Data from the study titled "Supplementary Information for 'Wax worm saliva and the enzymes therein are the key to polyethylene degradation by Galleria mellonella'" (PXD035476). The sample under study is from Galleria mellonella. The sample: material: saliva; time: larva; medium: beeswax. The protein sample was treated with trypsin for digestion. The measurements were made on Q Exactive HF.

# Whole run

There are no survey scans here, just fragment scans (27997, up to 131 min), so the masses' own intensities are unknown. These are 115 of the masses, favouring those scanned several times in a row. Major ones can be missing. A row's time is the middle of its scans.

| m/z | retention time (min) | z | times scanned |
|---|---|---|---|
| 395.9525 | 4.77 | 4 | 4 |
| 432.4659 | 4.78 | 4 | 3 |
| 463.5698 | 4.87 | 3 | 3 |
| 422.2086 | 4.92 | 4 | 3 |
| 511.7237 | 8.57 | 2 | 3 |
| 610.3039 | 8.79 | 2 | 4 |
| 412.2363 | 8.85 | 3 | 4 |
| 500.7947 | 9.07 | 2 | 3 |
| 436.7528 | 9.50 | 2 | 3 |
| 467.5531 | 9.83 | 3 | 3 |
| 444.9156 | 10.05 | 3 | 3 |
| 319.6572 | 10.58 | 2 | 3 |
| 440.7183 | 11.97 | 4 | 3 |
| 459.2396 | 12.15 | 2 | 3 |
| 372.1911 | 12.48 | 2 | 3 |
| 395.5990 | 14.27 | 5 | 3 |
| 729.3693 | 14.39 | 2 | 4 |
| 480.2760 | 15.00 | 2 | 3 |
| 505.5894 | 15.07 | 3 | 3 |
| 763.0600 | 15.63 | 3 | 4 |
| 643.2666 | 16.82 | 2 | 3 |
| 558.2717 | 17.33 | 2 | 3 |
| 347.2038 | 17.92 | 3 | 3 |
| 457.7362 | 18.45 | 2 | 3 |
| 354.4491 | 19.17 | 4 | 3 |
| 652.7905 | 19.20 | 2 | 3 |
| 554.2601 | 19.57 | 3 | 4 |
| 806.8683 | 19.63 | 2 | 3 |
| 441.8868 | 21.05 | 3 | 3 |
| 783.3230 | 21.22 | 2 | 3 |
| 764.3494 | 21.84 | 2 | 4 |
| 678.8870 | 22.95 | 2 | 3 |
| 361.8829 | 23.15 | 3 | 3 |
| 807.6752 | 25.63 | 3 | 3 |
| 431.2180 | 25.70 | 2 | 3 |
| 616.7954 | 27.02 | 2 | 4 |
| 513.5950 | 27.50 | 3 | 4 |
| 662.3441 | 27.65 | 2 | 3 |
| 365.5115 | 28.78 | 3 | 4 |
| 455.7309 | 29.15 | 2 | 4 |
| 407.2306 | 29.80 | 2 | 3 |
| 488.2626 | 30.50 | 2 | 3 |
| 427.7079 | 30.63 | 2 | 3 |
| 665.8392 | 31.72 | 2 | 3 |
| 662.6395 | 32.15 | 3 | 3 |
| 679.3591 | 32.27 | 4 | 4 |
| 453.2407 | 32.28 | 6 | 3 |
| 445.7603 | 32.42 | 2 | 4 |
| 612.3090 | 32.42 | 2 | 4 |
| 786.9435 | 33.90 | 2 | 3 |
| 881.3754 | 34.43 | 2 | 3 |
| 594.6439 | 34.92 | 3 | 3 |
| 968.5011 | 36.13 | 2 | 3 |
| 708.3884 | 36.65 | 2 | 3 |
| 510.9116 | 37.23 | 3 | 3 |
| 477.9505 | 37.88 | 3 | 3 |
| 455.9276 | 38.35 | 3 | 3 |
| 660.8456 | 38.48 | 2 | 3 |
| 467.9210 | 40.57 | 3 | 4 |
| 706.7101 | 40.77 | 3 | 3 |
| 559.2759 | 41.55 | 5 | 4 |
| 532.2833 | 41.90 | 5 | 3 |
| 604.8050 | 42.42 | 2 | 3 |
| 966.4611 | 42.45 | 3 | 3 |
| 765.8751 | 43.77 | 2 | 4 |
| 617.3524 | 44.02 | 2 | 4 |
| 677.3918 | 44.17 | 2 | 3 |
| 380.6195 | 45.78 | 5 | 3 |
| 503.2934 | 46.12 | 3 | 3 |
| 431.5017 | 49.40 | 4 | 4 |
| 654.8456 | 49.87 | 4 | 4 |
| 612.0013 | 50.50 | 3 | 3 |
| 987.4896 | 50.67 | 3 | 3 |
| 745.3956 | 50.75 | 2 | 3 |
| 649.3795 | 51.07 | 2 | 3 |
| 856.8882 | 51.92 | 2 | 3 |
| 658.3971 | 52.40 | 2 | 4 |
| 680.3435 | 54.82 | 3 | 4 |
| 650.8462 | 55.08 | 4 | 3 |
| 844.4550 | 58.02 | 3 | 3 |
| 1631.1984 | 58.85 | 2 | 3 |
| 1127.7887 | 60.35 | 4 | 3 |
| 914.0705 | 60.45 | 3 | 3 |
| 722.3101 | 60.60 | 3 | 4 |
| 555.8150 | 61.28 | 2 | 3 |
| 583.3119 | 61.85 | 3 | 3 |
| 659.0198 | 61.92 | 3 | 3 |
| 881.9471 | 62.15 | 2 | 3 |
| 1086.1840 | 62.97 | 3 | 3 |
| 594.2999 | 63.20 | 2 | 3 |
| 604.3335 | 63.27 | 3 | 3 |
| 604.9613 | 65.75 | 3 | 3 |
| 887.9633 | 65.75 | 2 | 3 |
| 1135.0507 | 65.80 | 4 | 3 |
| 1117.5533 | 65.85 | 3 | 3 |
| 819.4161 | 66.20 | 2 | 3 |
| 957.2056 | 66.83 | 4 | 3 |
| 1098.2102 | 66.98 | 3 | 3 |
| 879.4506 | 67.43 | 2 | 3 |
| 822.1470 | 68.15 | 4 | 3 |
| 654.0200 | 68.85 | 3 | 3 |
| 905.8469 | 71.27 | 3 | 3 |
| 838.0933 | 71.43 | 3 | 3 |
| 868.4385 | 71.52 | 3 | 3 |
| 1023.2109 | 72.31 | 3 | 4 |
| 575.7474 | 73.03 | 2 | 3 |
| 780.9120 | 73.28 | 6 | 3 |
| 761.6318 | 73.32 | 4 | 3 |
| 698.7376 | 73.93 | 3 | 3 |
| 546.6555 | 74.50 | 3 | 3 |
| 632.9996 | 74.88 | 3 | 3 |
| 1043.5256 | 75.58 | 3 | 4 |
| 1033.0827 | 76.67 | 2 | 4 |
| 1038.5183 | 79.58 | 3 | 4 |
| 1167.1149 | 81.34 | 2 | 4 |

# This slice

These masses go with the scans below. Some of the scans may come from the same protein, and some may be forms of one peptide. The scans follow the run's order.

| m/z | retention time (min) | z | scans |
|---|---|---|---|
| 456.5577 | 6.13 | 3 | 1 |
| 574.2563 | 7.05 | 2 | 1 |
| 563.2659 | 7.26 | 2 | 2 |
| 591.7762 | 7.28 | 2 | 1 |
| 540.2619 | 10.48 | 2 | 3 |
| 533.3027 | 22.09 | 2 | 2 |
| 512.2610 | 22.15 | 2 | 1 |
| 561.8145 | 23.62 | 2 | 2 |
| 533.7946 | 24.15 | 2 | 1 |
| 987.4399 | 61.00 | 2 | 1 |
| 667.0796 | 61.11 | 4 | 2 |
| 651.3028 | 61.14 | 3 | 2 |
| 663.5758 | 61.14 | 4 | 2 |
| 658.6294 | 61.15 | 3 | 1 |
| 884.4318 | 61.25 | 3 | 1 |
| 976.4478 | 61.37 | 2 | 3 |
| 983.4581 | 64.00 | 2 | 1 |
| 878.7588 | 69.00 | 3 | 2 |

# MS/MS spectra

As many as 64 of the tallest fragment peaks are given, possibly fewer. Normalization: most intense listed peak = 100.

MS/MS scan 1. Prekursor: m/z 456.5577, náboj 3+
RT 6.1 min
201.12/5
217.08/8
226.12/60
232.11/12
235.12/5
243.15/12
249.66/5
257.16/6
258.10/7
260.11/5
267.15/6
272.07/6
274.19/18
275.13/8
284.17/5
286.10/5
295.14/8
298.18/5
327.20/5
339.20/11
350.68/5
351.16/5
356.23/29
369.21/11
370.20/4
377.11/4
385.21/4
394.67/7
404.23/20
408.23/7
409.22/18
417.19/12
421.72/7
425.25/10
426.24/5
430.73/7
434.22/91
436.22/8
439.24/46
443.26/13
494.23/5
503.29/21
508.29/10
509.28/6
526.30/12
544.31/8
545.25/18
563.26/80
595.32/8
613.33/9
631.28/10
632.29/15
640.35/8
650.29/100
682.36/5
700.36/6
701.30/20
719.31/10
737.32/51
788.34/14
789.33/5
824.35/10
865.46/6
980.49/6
Fragment assignments: 274.19 y(2) +VR | 434.22 y(3) +C[Carbamidomethyl] | 563.26 y(4) +E | 650.29 y(5) +S | 737.32 y(6) +S | 824.35 y(7) +S | 243.15 b(2) +[Carbamidomethyl]-GK | 356.23 b(3) +I | 443.26 b(4) +S | 544.31 b(5) +T | 257.16 y(2)-NH3 | 417.19 y(3)-NH3 | 545.25 y(4)-H2O | 632.29 y(5)-H2O | 719.31 y(6)-H2O | 226.12 b(2)-NH3 | 339.20 b(3)-NH3 | 425.25 b(4)-H2O | 426.24 b(4)-NH3 | 526.30 b(5)-H2O | 613.33 b(6)-H2O | 700.36 b(7)-H2O | 350.68 b(7)-H2O++ | 201.12 internal IS | 217.08 internal SE | 232.11 internal C[Carbamidomethyl]V-CO | 260.11 internal C[Carbamidomethyl]V | 377.11 internal SEC[Carbamidomethyl]
Ranked matches:
1. [Carbamidomethyl]-GKISTSSSEC[Carbamidomethyl]VR	55%
2. GK[Carbamidomethyl]ISTSSSEC[Carbamidomethyl]VR	15%
3. something else	30%
These differ only in where the modification sits.

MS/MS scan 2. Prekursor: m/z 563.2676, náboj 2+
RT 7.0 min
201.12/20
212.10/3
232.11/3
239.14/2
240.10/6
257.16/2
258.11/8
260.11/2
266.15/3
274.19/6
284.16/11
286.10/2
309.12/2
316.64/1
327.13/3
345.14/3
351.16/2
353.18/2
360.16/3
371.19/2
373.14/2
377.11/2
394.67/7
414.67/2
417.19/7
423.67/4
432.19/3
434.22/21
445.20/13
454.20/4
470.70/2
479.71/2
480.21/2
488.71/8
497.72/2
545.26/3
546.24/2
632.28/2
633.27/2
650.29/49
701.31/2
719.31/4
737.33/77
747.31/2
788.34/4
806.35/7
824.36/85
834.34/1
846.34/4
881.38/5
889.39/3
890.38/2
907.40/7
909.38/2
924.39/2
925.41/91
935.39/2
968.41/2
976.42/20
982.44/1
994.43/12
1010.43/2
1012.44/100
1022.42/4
Fragment assignments: 274.19 y(2) +VR | 434.22 y(3) +C[Carbamidomethyl] | 650.29 y(5) +SE | 737.33 y(6) +S | 824.36 y(7) +S | 925.41 y(8) +T | 1012.44 y(9) +S | 201.12 b(2) +IS | 257.16 y(2)-NH3 | 417.19 y(3)-NH3 | 632.28 y(5)-H2O | 633.27 y(5)-NH3 | 316.64 y(5)-H2O++ | 719.31 y(6)-H2O | 360.16 y(6)-H2O++ | 806.35 y(7)-H2O | 907.40 y(8)-H2O | 454.20 y(8)-H2O++ | 994.43 y(9)-H2O | 497.72 y(9)-H2O++ | 284.16 b(3)-H2O | 371.19 b(4)-H2O | 545.26 b(6)-H2O | 232.11 internal C[Carbamidomethyl]V-CO | 260.11 internal C[Carbamidomethyl]V | 377.11 internal SEC[Carbamidomethyl]
Ranked matches:
1. ISTSSSEC[Carbamidomethyl]VR	99%

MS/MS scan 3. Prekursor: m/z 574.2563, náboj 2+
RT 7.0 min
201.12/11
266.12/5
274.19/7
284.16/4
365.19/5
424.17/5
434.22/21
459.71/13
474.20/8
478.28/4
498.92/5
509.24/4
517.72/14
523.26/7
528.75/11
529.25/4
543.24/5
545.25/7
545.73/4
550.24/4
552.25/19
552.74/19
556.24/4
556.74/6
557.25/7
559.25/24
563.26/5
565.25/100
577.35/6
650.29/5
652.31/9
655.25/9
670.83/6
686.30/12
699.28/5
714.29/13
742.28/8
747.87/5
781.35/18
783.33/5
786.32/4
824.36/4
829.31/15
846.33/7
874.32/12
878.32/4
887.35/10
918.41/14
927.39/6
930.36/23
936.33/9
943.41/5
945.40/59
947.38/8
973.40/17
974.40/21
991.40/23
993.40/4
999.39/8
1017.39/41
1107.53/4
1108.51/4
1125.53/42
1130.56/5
Compared with scan 2, the neutral mass is about 21.98 Da heavier. The peaks in common include scan 2's b(2), y(2) and y(3). Shifted by that mass: scan 2's y(7) to 846.33, y(8) to 947.38.
Fragment assignments: 274.19 y(2) +VR | 434.22 y(3) +C[Carbamidomethyl] | 846.33 y(7) | 947.38 y(8) +T | 474.20 y(8)++ | 517.72 y(9)++ +S | 201.12 b(2) +IS | 563.26 b(6) | 714.29 b(7) +E[Cation:Na] | 874.32 b(8) +C[Carbamidomethyl] | 973.40 b(9) +V | 655.25 y(5)-NH3 | 742.28 y(6)-NH3 | 829.31 y(7)-NH3 | 930.36 y(8)-NH3 | 1017.39 y(9)-NH3 | 284.16 b(3)-H2O | 686.30 a(7) | 945.40 a(9) | 565.25 p-H2O++
Ranked matches:
1. ISTSSSEC[Carbamidomethyl]VR with a sodium ion in place of a proton (+21.982 Da); the site is not settled	90%

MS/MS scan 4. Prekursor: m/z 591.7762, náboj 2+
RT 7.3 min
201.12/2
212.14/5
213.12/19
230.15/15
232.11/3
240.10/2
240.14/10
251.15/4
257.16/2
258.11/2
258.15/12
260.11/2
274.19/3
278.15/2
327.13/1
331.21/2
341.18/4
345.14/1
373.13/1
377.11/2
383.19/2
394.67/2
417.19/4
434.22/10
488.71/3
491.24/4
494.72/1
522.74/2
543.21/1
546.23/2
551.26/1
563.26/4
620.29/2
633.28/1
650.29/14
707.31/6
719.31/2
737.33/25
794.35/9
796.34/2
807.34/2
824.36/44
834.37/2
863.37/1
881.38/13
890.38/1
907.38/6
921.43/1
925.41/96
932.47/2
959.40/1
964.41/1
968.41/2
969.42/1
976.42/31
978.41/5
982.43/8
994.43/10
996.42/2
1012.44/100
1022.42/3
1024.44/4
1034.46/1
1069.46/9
Fragment assignments: 274.19 y(2) +VR | 434.22 y(3) +C[Carbamidomethyl] | 563.26 y(4) +E | 650.29 y(5) +S | 737.33 y(6) +S | 824.36 y(7) +S | 925.41 y(8) +T | 1012.44 y(9) +S | 258.15 b(2) +[Carbamidomethyl]-IS | 620.29 b(6) | 257.16 y(2)-NH3 | 417.19 y(3)-NH3 | 546.23 y(4)-NH3 | 719.31 y(6)-H2O | 807.34 y(7)-NH3 | 994.43 y(9)-H2O | 240.14 b(2)-H2O | 341.18 b(3)-H2O | 230.15 a(2) | 232.11 internal C[Carbamidomethyl]V-CO | 260.11 internal C[Carbamidomethyl]V | 377.11 internal SEC[Carbamidomethyl]
Ranked matches:
1. [Carbamidomethyl]-ISTSSSEC[Carbamidomethyl]VR	40%
2. something else	60%

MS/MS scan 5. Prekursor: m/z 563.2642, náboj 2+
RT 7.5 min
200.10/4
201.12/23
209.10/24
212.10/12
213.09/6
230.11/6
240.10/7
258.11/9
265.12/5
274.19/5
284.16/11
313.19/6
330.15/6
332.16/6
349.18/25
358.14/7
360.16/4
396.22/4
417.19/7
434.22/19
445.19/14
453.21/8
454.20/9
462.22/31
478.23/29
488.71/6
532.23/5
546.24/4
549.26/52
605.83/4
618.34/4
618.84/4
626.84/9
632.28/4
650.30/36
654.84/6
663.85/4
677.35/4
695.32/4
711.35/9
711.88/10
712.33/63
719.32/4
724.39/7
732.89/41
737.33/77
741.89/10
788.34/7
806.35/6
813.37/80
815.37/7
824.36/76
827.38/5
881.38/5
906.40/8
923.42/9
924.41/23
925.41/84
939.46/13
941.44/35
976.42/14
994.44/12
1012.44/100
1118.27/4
The same precursor as scan 2. The peaks in common include that scan's b(2), y(2), y(3), y(5), y(6), y(7), y(8) and y(9).
Fragment assignments: 274.19 y(2) +VR | 434.22 y(3) +C[Carbamidomethyl] | 650.30 y(5) +SE | 737.33 y(6) +S | 824.36 y(7) +S | 925.41 y(8) +T | 1012.44 y(9) +S | 201.12 b(2) +IS | 417.19 y(3)-NH3 | 546.24 y(4)-NH3 | 632.28 y(5)-H2O | 719.32 y(6)-H2O | 360.16 y(6)-H2O++ | 806.35 y(7)-H2O | 454.20 y(8)-H2O++ | 994.44 y(9)-H2O | 284.16 b(3)-H2O
Ranked matches:
1. ISTSSSEC[Carbamidomethyl]VR	99%
Another precursor seems to contribute: LAQTYAESSR, charge 2, m/z 563.28; its peaks: 313.19 b(3) | 349.18 y(3) | 478.23 y(4) | 549.26 y(5) | 712.33 y(6) | 813.37 y(7) | 941.44 y(8)

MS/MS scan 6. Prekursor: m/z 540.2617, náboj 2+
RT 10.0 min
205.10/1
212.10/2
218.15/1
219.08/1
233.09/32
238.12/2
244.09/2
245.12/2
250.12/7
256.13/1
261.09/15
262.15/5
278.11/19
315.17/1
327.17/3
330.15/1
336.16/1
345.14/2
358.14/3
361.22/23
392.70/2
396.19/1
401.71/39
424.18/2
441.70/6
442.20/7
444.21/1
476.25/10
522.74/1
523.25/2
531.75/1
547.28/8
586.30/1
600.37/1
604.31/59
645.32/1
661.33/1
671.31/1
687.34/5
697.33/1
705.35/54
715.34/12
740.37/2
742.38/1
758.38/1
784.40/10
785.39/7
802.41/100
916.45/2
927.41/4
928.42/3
Fragment assignments: 262.15 y(2) +SR | 361.22 y(3) +V | 476.25 y(4) +D | 547.28 y(5) +A | 604.31 y(6) +G | 705.35 y(7) +T | 802.41 y(8) +P | 401.71 y(8)++ | 916.45 y(9) +N | 278.11 b(2) +YN | 245.12 y(2)-NH3 | 586.30 y(6)-H2O | 687.34 y(7)-H2O | 784.40 y(8)-H2O | 392.70 y(8)-H2O++ | 261.09 b(2)-NH3 | 358.14 b(3)-NH3 | 250.12 a(2) | 531.75 p-NH3++ | 212.10 internal NP | 238.12 internal PTG-H2O | 244.09 internal GAD | 256.13 internal PTG | 327.17 internal PTGA | 345.14 internal TGAD | 442.20 internal PTGAD
Ranked matches:
1. YNPTGADVSR	99%

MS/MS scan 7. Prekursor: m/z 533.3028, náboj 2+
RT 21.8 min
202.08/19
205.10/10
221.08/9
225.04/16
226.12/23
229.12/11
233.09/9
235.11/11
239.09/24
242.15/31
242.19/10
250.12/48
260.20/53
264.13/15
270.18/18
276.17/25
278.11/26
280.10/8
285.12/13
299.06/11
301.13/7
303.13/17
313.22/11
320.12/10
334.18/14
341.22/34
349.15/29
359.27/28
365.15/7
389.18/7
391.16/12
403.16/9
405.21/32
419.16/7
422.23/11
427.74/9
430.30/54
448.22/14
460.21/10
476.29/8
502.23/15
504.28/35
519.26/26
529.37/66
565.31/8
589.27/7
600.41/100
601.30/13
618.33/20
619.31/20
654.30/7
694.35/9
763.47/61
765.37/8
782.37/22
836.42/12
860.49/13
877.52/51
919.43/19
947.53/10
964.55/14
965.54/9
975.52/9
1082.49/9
Fragment assignments: 260.20 y(2) +IK | 359.27 y(3) +V | 430.30 y(4) +A | 529.37 y(5) +V | 600.41 y(6) +A | 763.47 y(7) +Y | 877.52 y(8) +N | 964.55 y(9) +S | 303.13 b(3) +TSN | 242.19 y(2)-H2O | 860.49 y(8)-NH3 | 285.12 b(3)-H2O | 242.15 internal AVA | 270.18 internal VAV | 334.18 internal YAV | 341.22 internal AVAV | 349.15 internal NYA | 365.15 internal SNY | 405.21 internal YAVA | 448.22 internal NYAV
Ranked matches:
1. TSNYAVAVIK	99%

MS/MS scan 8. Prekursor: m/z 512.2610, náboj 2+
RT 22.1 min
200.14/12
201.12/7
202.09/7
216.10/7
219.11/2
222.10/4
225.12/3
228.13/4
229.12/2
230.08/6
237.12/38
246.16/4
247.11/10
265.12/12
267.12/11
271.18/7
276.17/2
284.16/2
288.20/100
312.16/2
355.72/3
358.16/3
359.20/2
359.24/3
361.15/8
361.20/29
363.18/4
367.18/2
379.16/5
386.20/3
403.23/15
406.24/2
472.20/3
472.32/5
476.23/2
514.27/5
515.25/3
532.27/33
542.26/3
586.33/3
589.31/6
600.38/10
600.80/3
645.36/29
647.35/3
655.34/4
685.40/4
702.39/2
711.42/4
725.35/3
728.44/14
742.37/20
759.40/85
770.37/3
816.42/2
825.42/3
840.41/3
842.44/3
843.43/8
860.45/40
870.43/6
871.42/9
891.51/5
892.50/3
Fragment assignments: 288.20 y(2) +LR | 403.23 y(3) +D | 532.27 y(4) +E | 645.36 y(5) +I | 759.40 y(6) +N | 860.45 y(7) +T | 265.12 b(2) +YT | 379.16 b(3) +N | 271.18 y(2)-NH3 | 386.20 y(3)-NH3 | 514.27 y(4)-H2O | 515.25 y(4)-NH3 | 742.37 y(6)-NH3 | 842.44 y(7)-H2O | 843.43 y(7)-NH3 | 247.11 b(2)-H2O | 361.15 b(3)-H2O | 237.12 a(2) | 200.14 internal NI-CO | 201.12 internal DL-CO | 216.10 internal TN | 228.13 internal NI | 229.12 internal DL | 358.16 internal IED | 472.20 internal NIED
Ranked matches:
1. YTNIEDLR	99%

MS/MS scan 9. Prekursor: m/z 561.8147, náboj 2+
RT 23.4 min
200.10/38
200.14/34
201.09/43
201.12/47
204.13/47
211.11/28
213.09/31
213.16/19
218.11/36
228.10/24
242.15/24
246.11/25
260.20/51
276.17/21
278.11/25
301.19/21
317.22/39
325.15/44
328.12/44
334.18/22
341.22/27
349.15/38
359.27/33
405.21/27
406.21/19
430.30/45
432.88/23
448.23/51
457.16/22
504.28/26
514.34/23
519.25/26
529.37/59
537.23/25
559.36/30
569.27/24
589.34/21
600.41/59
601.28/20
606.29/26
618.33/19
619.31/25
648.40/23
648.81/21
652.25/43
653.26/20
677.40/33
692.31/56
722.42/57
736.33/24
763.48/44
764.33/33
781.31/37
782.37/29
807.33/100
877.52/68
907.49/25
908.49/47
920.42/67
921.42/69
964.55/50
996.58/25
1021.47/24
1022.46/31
Compared with scan 7, this peptide measures about 57.02 Da heavier. Shared peaks include scan 7's y(2), y(3), y(4), y(5), y(6), y(7), y(8) and y(9).
Fragment assignments: 260.20 y(2) +IK | 359.27 y(3) +V | 430.30 y(4) +A | 529.37 y(5) +V | 600.41 y(6) +A | 763.48 y(7) +Y | 877.52 y(8) +N | 964.55 y(9) +S | 246.11 b(2) +[Carbamidomethyl]-TS | 228.10 b(2)-H2O | 218.11 a(2) | 242.15 internal AVA | 334.18 internal YAV | 341.22 internal AVAV | 349.15 internal NYA | 405.21 internal YAVA
Ranked matches:
1. [Carbamidomethyl]-TSNYAVAVIK	80%
2. something else	20%

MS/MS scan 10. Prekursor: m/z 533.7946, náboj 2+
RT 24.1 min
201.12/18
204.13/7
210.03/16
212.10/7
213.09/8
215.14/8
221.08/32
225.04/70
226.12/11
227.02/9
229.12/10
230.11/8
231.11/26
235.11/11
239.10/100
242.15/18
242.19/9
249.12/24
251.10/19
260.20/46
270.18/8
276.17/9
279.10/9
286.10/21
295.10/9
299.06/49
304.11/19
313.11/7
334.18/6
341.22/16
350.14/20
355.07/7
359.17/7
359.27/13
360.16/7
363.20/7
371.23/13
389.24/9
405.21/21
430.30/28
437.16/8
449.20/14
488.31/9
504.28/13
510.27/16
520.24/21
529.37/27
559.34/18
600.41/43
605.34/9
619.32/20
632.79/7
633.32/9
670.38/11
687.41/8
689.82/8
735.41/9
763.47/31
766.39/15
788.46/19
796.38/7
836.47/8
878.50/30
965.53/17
Relative to scan 7, this peptide measures about 0.98 Da heavier. Shared peaks include that scan's y(2), y(3), y(4), y(5), y(6) and y(7). Shifted by that mass: scan 7's b(3) to 304.11, y(8) to 878.50, y(9) to 965.53.
Fragment assignments: 260.20 y(2) +IK | 359.27 y(3) +V | 430.30 y(4) +A | 529.37 y(5) +V | 600.41 y(6) +A | 763.47 y(7) +Y | 878.50 y(8) +N[Deamidated] | 965.53 y(9) +S | 304.11 b(3) +TSN[Deamidated] | 242.19 y(2)-H2O | 286.10 b(3)-H2O | 242.15 internal AVA | 270.18 internal VAV | 334.18 internal YAV | 341.22 internal AVAV | 350.14 internal N[Deamidated]YA | 405.21 internal YAVA | 437.16 internal SN[Deamidated]YA | 449.20 internal N[Deamidated]YAV
Ranked matches:
1. TSN[Deamidated]YAVAVIK	99%

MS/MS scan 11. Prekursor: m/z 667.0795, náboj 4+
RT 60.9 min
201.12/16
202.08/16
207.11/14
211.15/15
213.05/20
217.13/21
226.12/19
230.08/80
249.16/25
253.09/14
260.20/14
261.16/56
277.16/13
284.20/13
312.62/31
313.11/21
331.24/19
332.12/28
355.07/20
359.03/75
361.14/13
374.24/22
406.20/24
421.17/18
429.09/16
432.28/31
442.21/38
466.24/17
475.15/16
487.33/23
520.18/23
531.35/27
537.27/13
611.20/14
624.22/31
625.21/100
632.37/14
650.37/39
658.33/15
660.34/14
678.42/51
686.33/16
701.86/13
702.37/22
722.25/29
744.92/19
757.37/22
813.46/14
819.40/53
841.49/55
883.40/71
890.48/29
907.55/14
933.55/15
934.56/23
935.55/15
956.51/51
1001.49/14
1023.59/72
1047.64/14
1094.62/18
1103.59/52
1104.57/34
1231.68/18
Fragment assignments: none made
Ranked matches: not identified

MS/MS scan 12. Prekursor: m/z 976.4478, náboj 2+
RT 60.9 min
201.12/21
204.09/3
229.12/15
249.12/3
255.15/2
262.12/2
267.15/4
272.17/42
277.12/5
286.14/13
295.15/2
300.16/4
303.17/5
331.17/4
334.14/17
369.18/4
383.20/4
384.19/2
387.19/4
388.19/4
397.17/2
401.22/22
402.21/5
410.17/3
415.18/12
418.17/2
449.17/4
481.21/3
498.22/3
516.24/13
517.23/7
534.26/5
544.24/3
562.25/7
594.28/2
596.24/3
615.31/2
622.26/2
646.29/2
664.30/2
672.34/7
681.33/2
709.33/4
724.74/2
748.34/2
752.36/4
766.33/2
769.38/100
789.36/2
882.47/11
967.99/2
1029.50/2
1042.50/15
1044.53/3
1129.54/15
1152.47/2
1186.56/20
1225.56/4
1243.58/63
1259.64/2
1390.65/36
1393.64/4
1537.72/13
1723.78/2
Fragment assignments: 272.17 y(2) +PR | 401.22 y(3) +E | 516.24 y(4) +D | 615.31 y(5) +V | 672.34 y(6) +G | 769.38 y(7) +P | 882.47 y(8) +L | 1042.50 y(9) +C[Carbamidomethyl] | 1129.54 y(10) +S | 1186.56 y(11) +G | 1243.58 y(12) +G | 1390.65 y(13) +F | 1537.72 y(14) +F | 1723.78 y(16) +GE | 229.12 b(2) +DI | 286.14 b(3) +G | 415.18 b(4) +E | 562.25 b(5) +F | 255.15 y(2)-NH3 | 383.20 y(3)-H2O | 752.36 y(7)-NH3 | 1225.56 y(12)-H2O | 397.17 b(4)-H2O | 544.24 b(5)-H2O | 201.12 a(2) | 387.19 a(4) | 534.26 a(5) | 249.12 internal EF-CO | 262.12 internal FGG | 267.15 internal FF-CO | 277.12 internal EF | 295.15 internal FF | 300.16 internal IGE | 334.14 internal GEF | 369.18 internal PGVD | 418.17 internal GSC[Carbamidomethyl]L | 481.21 internal GEFF | 498.22 internal PGVDE
Ranked matches:
1. DIGEFFGGSC[Carbamidomethyl]LPGVDEPR	99%

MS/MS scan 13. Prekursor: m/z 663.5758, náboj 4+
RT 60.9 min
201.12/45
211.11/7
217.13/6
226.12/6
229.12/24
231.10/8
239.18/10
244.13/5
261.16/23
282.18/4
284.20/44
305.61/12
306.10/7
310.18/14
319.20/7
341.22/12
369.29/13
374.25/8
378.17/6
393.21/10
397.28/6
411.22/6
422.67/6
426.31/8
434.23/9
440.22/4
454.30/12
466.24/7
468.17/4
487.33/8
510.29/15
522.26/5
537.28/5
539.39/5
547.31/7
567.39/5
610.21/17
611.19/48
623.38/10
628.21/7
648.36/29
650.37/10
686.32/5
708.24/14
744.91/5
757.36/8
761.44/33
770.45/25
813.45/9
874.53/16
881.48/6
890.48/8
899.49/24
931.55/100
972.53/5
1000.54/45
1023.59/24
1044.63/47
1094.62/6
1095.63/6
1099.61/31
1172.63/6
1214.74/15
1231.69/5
Fragment assignments: 261.16 y(2) +NK | 374.25 y(3) +I | 487.33 y(4) +L | 813.45 y(6) +YY | 1023.59 y(8) +PL | 1094.62 y(9) +A | 1231.69 y(10) +H | 744.91 y(13)++ +SGL | 890.48 y(16)++ +GSF | 628.21 b(5) | 244.13 y(2)-NH3 | 881.48 y(16)-H2O++ | 610.21 b(5)-H2O | 611.19 b(5)-NH3 | 305.61 b(5)-H2O++ | 306.10 b(5)-NH3++ | 708.24 b(6)-NH3 | 282.18 internal APL | 341.22 internal LIN | 440.22 internal LYY | 537.28 internal PLYY | 1095.63 y(9) isotope
Ranked matches:
1. QSC[Carbamidomethyl]HDPFGSFSGLHAPLYYLINK	90%
Another precursor seems to contribute: EVVTEFLSLYK, charge 2, m/z 664.36; its peaks: 229.12 b(2) | 310.18 y(2) | 510.29 y(4) | 623.38 y(5) | 770.45 y(6) | 899.49 y(7) | 1000.54 y(8) | 1099.61 y(9)

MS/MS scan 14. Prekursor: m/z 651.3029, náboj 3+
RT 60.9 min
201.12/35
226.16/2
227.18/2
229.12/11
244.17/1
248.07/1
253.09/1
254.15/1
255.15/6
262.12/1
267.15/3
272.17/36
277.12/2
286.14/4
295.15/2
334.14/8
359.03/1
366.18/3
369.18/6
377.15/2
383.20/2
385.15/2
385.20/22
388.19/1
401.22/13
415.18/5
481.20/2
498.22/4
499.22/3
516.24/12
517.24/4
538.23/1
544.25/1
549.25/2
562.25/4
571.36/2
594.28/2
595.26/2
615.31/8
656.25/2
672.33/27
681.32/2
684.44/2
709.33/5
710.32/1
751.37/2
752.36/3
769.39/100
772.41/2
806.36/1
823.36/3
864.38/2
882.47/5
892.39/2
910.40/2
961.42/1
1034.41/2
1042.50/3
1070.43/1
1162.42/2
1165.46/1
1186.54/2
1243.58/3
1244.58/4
The same neutral mass as scan 12, in a different charge state and at about the same time. Shared peaks include scan 12's y(3), y(4), y(5), y(6), y(7), y(8), y(9) and y(12).
Fragment assignments: 272.17 y(2) +PR | 401.22 y(3) +E | 516.24 y(4) +D | 615.31 y(5) +V | 672.33 y(6) +G | 769.39 y(7) +P | 385.20 y(7)++ | 882.47 y(8) +L | 1042.50 y(9) +C[Carbamidomethyl] | 1243.58 y(12) +GGS | 229.12 b(2) +DI | 286.14 b(3) +G | 415.18 b(4) +E | 562.25 b(5) +F | 823.36 b(8) +FGG | 910.40 b(9) +S | 1070.43 b(10) +C[Carbamidomethyl] | 255.15 y(2)-NH3 | 383.20 y(3)-H2O | 499.22 y(4)-NH3 | 751.37 y(7)-H2O | 752.36 y(7)-NH3 | 544.25 b(5)-H2O | 892.39 b(9)-H2O | 201.12 a(2) | 248.07 internal SC[Carbamidomethyl] | 254.15 internal PGV | 262.12 internal FGG | 267.15 internal FF-CO | 277.12 internal EF | 295.15 internal FF | 334.14 internal GEF | 369.18 internal PGVD | 498.22 internal PGVDE | 1244.58 y(12) isotope
Ranked matches:
1. DIGEFFGGSC[Carbamidomethyl]LPGVDEPR	99%

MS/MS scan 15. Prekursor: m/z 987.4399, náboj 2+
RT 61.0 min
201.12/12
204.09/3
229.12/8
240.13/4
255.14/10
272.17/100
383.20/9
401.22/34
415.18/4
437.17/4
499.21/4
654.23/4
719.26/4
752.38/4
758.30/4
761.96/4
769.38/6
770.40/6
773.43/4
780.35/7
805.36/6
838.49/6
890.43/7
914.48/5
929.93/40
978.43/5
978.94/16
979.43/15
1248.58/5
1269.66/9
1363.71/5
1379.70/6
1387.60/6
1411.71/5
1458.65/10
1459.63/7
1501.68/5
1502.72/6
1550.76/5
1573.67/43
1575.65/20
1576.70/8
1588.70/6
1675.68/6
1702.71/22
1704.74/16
Fragment assignments: none made
Ranked matches: unassigned

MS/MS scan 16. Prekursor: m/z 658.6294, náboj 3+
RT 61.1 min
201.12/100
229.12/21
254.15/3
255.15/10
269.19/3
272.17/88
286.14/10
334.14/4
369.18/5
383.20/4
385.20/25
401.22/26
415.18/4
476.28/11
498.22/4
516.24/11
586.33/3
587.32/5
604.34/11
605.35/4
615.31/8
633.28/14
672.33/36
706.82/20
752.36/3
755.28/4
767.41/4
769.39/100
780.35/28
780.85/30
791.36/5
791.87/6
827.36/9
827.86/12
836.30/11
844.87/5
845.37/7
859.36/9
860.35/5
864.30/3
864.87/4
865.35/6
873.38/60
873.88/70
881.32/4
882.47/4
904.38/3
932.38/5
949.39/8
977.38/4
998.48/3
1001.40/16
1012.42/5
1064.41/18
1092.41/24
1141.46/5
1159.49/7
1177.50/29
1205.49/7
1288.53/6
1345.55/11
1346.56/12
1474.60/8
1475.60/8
Fragment assignments: none made
Ranked matches: unknown

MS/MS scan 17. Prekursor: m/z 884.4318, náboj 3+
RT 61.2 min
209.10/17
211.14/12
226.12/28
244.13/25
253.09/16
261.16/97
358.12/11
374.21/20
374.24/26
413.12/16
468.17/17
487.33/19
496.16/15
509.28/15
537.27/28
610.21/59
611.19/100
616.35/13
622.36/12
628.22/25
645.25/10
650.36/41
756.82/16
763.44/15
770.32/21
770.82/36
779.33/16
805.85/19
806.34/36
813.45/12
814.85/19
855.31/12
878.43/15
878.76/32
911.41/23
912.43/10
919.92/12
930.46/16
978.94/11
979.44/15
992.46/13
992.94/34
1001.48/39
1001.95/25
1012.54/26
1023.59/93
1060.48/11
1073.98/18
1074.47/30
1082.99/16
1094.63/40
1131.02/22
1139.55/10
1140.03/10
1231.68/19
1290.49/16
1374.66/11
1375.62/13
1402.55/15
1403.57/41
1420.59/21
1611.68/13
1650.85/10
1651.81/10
The same neutral mass as scan 13, in a different charge state and at about the same time. Shared peaks include that scan's b(5), y(2), y(3), y(4), y(6), y(8), y(9) and y(10).
Fragment assignments: 261.16 y(2) +NK | 374.24 y(3) +I | 487.33 y(4) +L | 813.45 y(6) +YY | 1023.59 y(8) +PL | 1094.63 y(9) +A | 1231.68 y(10) +H | 616.35 y(10)++ | 1012.54 y(18)++ | 628.22 b(5) | 1420.59 b(13) | 779.33 b(14)++ +H | 814.85 b(15)++ +A | 919.92 b(17)++ +PL | 1082.99 b(19)++ +YY | 244.13 y(2)-NH3 | 358.12 b(3)-H2O | 496.16 b(4)-NH3 | 610.21 b(5)-H2O | 611.19 b(5)-NH3 | 855.31 b(7)-NH3 | 1290.49 b(12)-NH3 | 645.25 b(12)-H2O++ | 1403.57 b(13)-NH3 | 770.32 b(14)-H2O++ | 770.82 b(14)-NH3++ | 1611.68 b(15)-NH3 | 805.85 b(15)-H2O++ | 806.34 b(15)-NH3++ | 911.41 b(17)-NH3++ | 992.46 b(18)-H2O++ | 992.94 b(18)-NH3++ | 1073.98 b(19)-H2O++ | 1074.47 b(19)-NH3++ | 1131.02 b(20)-NH3++ | 878.43 p-H2O+++ | 878.76 p-NH3+++ | 209.10 internal HA | 211.14 internal PL | 253.09 internal HD | 374.21 internal PLY | 413.12 internal C[Carbamidomethyl]HD | 537.27 internal PLYY | 763.44 internal PLYYLI
Ranked matches:
1. QSC[Carbamidomethyl]HDPFGSFSGLHAPLYYLINK	90%

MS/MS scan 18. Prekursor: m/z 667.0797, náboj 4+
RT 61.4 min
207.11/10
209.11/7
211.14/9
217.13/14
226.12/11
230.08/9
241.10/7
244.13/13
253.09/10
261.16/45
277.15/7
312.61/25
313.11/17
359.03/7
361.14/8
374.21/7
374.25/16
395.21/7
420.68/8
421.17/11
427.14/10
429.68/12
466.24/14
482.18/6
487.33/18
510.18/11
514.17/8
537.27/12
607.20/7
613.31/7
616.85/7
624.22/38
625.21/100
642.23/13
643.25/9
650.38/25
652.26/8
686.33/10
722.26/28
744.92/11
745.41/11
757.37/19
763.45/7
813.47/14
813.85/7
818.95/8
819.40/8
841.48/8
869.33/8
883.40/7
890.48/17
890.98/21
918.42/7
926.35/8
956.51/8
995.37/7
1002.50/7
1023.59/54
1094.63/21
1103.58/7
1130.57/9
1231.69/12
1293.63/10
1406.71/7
Fragment assignments: none made
Ranked matches: no reliable match

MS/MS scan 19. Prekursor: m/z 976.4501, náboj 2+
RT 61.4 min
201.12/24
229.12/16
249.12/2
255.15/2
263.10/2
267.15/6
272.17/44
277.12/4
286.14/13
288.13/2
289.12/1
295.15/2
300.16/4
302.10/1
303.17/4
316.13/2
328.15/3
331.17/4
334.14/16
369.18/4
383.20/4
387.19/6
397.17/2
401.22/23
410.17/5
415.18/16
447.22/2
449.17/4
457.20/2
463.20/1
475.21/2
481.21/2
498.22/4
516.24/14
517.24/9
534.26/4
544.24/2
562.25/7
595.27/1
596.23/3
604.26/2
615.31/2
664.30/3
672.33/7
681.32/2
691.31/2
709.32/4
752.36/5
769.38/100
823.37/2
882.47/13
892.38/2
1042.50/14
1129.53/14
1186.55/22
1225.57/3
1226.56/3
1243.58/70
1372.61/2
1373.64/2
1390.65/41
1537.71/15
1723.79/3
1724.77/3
Same neutral mass as scan 14, in a different charge state and at about the same time. The peaks in common include that scan's y(3), y(4), y(5), y(6), y(7), y(8), y(9) and y(12).
Fragment assignments: 272.17 y(2) +PR | 401.22 y(3) +E | 516.24 y(4) +D | 615.31 y(5) +V | 672.33 y(6) +G | 769.38 y(7) +P | 882.47 y(8) +L | 1042.50 y(9) +C[Carbamidomethyl] | 1129.53 y(10) +S | 1186.55 y(11) +G | 1243.58 y(12) +G | 1390.65 y(13) +F | 1537.71 y(14) +F | 1723.79 y(16) +GE | 229.12 b(2) +DI | 286.14 b(3) +G | 415.18 b(4) +E | 562.25 b(5) +F | 709.32 b(6) +F | 823.37 b(8) +GG | 255.15 y(2)-NH3 | 383.20 y(3)-H2O | 752.36 y(7)-NH3 | 1225.57 y(12)-H2O | 397.17 b(4)-H2O | 544.24 b(5)-H2O | 691.31 b(6)-H2O | 892.38 b(9)-H2O | 201.12 a(2) | 387.19 a(4) | 534.26 a(5) | 681.32 a(6) | 249.12 internal EF-CO | 267.15 internal FF-CO | 277.12 internal EF | 295.15 internal FF | 300.16 internal IGE | 316.13 internal GEF-H2O | 334.14 internal GEF | 369.18 internal PGVD | 447.22 internal IGEF | 481.21 internal GEFF | 498.22 internal PGVDE | 595.27 internal PGVDEP
Ranked matches:
1. DIGEFFGGSC[Carbamidomethyl]LPGVDEPR	99%

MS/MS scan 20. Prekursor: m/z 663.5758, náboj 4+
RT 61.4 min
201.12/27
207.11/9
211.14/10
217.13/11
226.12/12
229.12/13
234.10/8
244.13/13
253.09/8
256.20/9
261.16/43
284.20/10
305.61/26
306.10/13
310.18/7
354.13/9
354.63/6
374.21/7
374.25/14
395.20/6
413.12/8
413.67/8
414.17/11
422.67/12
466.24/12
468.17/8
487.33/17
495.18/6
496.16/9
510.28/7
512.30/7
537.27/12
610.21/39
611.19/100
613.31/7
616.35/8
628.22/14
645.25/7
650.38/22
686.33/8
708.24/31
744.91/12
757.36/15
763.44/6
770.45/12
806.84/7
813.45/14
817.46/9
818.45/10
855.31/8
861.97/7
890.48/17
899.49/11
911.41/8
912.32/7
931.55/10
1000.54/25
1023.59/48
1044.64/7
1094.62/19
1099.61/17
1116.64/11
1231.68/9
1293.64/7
Same precursor as scan 13. Recurring here: scan 13's y(2), y(4), y(6), y(8), y(9), y(10), y(13)++ and y(16)++.
Fragment assignments: 261.16 y(2) +NK | 487.33 y(4) +LI | 813.45 y(6) +YY | 1023.59 y(8) +PL | 512.30 y(8)++ | 1094.62 y(9) +A | 1231.68 y(10) +H | 616.35 y(10)++ | 744.91 y(13)++ +SGL | 818.45 y(14)++ +F | 861.97 y(15)++ +S | 890.48 y(16)++ +G | 628.22 b(5) | 244.13 y(2)-NH3 | 495.18 b(4)-H2O | 496.16 b(4)-NH3 | 610.21 b(5)-H2O | 611.19 b(5)-NH3 | 305.61 b(5)-H2O++ | 306.10 b(5)-NH3++ | 708.24 b(6)-NH3 | 354.13 b(6)-H2O++ | 354.63 b(6)-NH3++ | 855.31 b(7)-NH3 | 645.25 b(12)-H2O++ | 911.41 b(17)-NH3++ | 211.14 internal PL | 253.09 internal HD | 374.21 internal PLY | 395.20 internal SGLH | 413.12 internal C[Carbamidomethyl]HD | 537.27 internal PLYY | 763.44 internal PLYYLI
Ranked matches:
1. QSC[Carbamidomethyl]HDPFGSFSGLHAPLYYLINK	99%

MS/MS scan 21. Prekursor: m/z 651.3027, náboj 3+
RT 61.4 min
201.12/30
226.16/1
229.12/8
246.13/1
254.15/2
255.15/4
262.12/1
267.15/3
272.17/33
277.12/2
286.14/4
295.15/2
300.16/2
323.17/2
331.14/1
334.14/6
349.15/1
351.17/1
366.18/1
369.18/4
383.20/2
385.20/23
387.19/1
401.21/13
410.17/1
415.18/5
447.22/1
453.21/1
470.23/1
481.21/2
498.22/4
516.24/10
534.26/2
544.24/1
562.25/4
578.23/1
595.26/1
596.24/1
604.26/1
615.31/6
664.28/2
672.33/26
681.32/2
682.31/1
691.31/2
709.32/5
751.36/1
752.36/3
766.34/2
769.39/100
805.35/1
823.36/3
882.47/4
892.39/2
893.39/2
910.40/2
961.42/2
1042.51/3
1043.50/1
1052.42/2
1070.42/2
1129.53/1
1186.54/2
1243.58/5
Same precursor as scan 14. The peaks in common include scan 14's y(4), y(5), y(6), y(7), y(7)++, y(8), y(9) and y(12).
Fragment assignments: 272.17 y(2) +PR | 401.21 y(3) +E | 516.24 y(4) +D | 615.31 y(5) +V | 672.33 y(6) +G | 769.39 y(7) +P | 385.20 y(7)++ | 882.47 y(8) +L | 1042.51 y(9) +C[Carbamidomethyl] | 1129.53 y(10) +S | 1243.58 y(12) +GG | 229.12 b(2) +DI | 286.14 b(3) +G | 415.18 b(4) +E | 562.25 b(5) +F | 709.32 b(6) +F | 766.34 b(7) +G | 823.36 b(8) +G | 910.40 b(9) +S | 1070.42 b(10) +C[Carbamidomethyl] | 255.15 y(2)-NH3 | 383.20 y(3)-H2O | 752.36 y(7)-NH3 | 544.24 b(5)-H2O | 691.31 b(6)-H2O | 805.35 b(8)-H2O | 892.39 b(9)-H2O | 1052.42 b(10)-H2O | 201.12 a(2) | 387.19 a(4) | 534.26 a(5) | 681.32 a(6) | 254.15 internal PGV | 262.12 internal FGG | 267.15 internal FF-CO | 277.12 internal EF | 295.15 internal FF | 300.16 internal IGE | 334.14 internal GEF | 349.15 internal FGGS | 369.18 internal PGVD | 481.21 internal GEFF | 498.22 internal PGVDE | 893.39 b(9)-H2O isotope
Ranked matches:
1. DIGEFFGGSC[Carbamidomethyl]LPGVDEPR	99%

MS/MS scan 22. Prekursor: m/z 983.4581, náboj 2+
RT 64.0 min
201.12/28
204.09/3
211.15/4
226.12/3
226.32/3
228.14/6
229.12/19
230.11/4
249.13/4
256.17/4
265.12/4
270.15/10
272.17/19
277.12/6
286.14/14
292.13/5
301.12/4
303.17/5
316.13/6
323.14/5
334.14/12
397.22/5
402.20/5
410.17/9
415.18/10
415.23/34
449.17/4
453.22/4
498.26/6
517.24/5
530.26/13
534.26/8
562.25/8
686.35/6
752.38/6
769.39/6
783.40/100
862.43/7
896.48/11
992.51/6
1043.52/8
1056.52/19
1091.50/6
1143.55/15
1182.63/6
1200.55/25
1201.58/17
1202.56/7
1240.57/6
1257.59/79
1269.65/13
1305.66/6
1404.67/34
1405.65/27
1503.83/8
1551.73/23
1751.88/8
Against scan 14, this peptide measures about 14.01 Da heavier. Recurring here: that scan's b(2), b(3), b(4), b(5) and y(2). Shifted by that mass: that scan's y(3) to 415.23, y(4) to 530.26, y(6) to 686.35, y(7) to 783.40, y(8) to 896.48.
Fragment assignments: 272.17 y(2) +PR | 415.23 y(3) +E[Methyl] | 530.26 y(4) +D | 686.35 y(6) +GV | 783.40 y(7) +P | 896.48 y(8) +L | 1056.52 y(9) +C[Carbamidomethyl] | 1143.55 y(10) +S | 1257.59 y(12) +GG | 1404.67 y(13) +F | 1551.73 y(14) +F | 229.12 b(2) +DI | 286.14 b(3) +G | 415.18 b(4) +E | 562.25 b(5) +F | 397.22 y(3)-H2O | 1240.57 y(12)-NH3 | 201.12 a(2) | 534.26 a(5) | 211.15 internal LP | 249.13 internal EF-CO | 277.12 internal EF | 316.13 internal GEF-H2O | 334.14 internal GEF
Ranked matches:
1. DIGEFFGGSC[Carbamidomethyl]LPGVDE[Methyl]PR	90%

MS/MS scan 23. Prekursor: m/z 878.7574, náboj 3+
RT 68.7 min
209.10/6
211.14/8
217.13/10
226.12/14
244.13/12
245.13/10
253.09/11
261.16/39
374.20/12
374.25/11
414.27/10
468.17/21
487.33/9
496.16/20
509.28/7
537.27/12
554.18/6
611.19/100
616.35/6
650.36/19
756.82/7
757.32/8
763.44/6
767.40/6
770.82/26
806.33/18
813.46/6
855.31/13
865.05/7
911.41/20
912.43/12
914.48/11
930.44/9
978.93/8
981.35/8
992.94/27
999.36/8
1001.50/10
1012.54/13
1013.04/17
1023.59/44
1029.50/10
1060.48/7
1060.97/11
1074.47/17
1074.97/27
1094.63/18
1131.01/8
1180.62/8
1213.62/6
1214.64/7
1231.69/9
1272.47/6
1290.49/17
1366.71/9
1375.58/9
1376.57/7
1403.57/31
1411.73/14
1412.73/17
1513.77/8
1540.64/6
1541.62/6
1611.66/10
Against scan 17, the neutral mass is about 17.02 Da lighter. The peaks in common include that scan's y(2), y(4), y(6), y(8), y(9), y(10), y(10)++ and y(18)++. Shifted by that mass, divided by the ion's charge: scan 17's b(5) to 611.19, b(13) to 1403.57, b(14)++ to 770.82, b(17)++ to 911.41, b(19)++ to 1074.47.
Fragment assignments: 261.16 y(2) +NK | 487.33 y(4) +LI | 813.46 y(6) +YY | 1023.59 y(8) +PL | 1094.63 y(9) +A | 1231.69 y(10) +H | 616.35 y(10)++ | 1012.54 y(18)++ | 496.16 b(4) | 611.19 b(5) +D | 855.31 b(7) +PF | 999.36 b(9) +GS | 1290.49 b(12) +FSG | 1403.57 b(13) +L | 1540.64 b(14) +H | 770.82 b(14)++ | 1611.66 b(15) +A | 911.41 b(17)++ +PL | 992.94 b(18)++ +Y | 1074.47 b(19)++ +Y | 1131.01 b(20)++ +L | 244.13 y(2)-NH3 | 981.35 b(9)-H2O | 1272.47 b(12)-H2O | 468.17 a(4) | 1375.58 a(13) | 209.10 internal HA | 211.14 internal PL | 217.13 internal PF-CO | 245.13 internal PF | 253.09 internal HD | 537.27 internal PLYY | 650.36 internal PLYYL | 763.44 internal PLYYLI | 1013.04 y(18)++ isotope | 1074.97 b(19)++ isotope
Ranked matches:
1. [Gln->pyro-Glu]-QSC[Carbamidomethyl]HDPFGSFSGLHAPLYYLINK	99%

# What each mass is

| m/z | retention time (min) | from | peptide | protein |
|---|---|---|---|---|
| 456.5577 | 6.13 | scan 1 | [Carbamidomethyl]-GKISTSSSEC[Carbamidomethyl]VR (uncertain) | Transferrin (Q6UQ29), if the peptide is right |
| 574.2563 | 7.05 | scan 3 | ISTSSSEC[Carbamidomethyl]VR + a sodium ion in place of a proton (+21.982 Da) (site open) | Transferrin (Q6UQ29) |
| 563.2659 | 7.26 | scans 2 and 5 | ISTSSSEC[Carbamidomethyl]VR | Transferrin (Q6UQ29) |
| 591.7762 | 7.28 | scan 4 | [Carbamidomethyl]-ISTSSSEC[Carbamidomethyl]VR (only a guess) | Transferrin (Q6UQ29), if the peptide is right |
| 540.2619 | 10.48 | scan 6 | YNPTGADVSR | Transferrin (Q6UQ29) |
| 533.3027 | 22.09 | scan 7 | TSNYAVAVIK | Transferrin (Q6UQ29) |
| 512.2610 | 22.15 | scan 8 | YTNIEDLR | Transferrin (Q6UQ29) |
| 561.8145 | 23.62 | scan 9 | [Carbamidomethyl]-TSNYAVAVIK (uncertain) | Transferrin (Q6UQ29), if the peptide is right |
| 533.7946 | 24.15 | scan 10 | TSN[Deamidated]YAVAVIK | Transferrin (Q6UQ29) |
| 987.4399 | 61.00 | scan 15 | unknown | - |
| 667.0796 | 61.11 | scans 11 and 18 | unknown | - |
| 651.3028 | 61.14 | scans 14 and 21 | DIGEFFGGSC[Carbamidomethyl]LPGVDEPR | Transferrin (Q6UQ29) |
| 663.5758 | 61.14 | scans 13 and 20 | QSC[Carbamidomethyl]HDPFGSFSGLHAPLYYLINK | Transferrin (Q6UQ29) |
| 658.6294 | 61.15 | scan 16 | unknown | - |
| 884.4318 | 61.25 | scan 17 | QSC[Carbamidomethyl]HDPFGSFSGLHAPLYYLINK | Transferrin (Q6UQ29) |
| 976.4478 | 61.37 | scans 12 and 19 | DIGEFFGGSC[Carbamidomethyl]LPGVDEPR | Transferrin (Q6UQ29) |
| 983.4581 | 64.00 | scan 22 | DIGEFFGGSC[Carbamidomethyl]LPGVDE[Methyl]PR | Transferrin (Q6UQ29) |
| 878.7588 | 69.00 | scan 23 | [Gln->pyro-Glu]-QSC[Carbamidomethyl]HDPFGSFSGLHAPLYYLINK | Transferrin (Q6UQ29) |

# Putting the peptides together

- Scans 2, 3, 5, 6, 7, 8, 10, 12, 13, 14, 17, 19, 20, 21, 22 and 23: 6 peptides of Transferrin (LOC113509694, Q6UQ29). These scans cover residues 451-460, 465-472, 475-497 and 500-537 of its 680 residues. Scans 1, 4 and 9 may belong here too.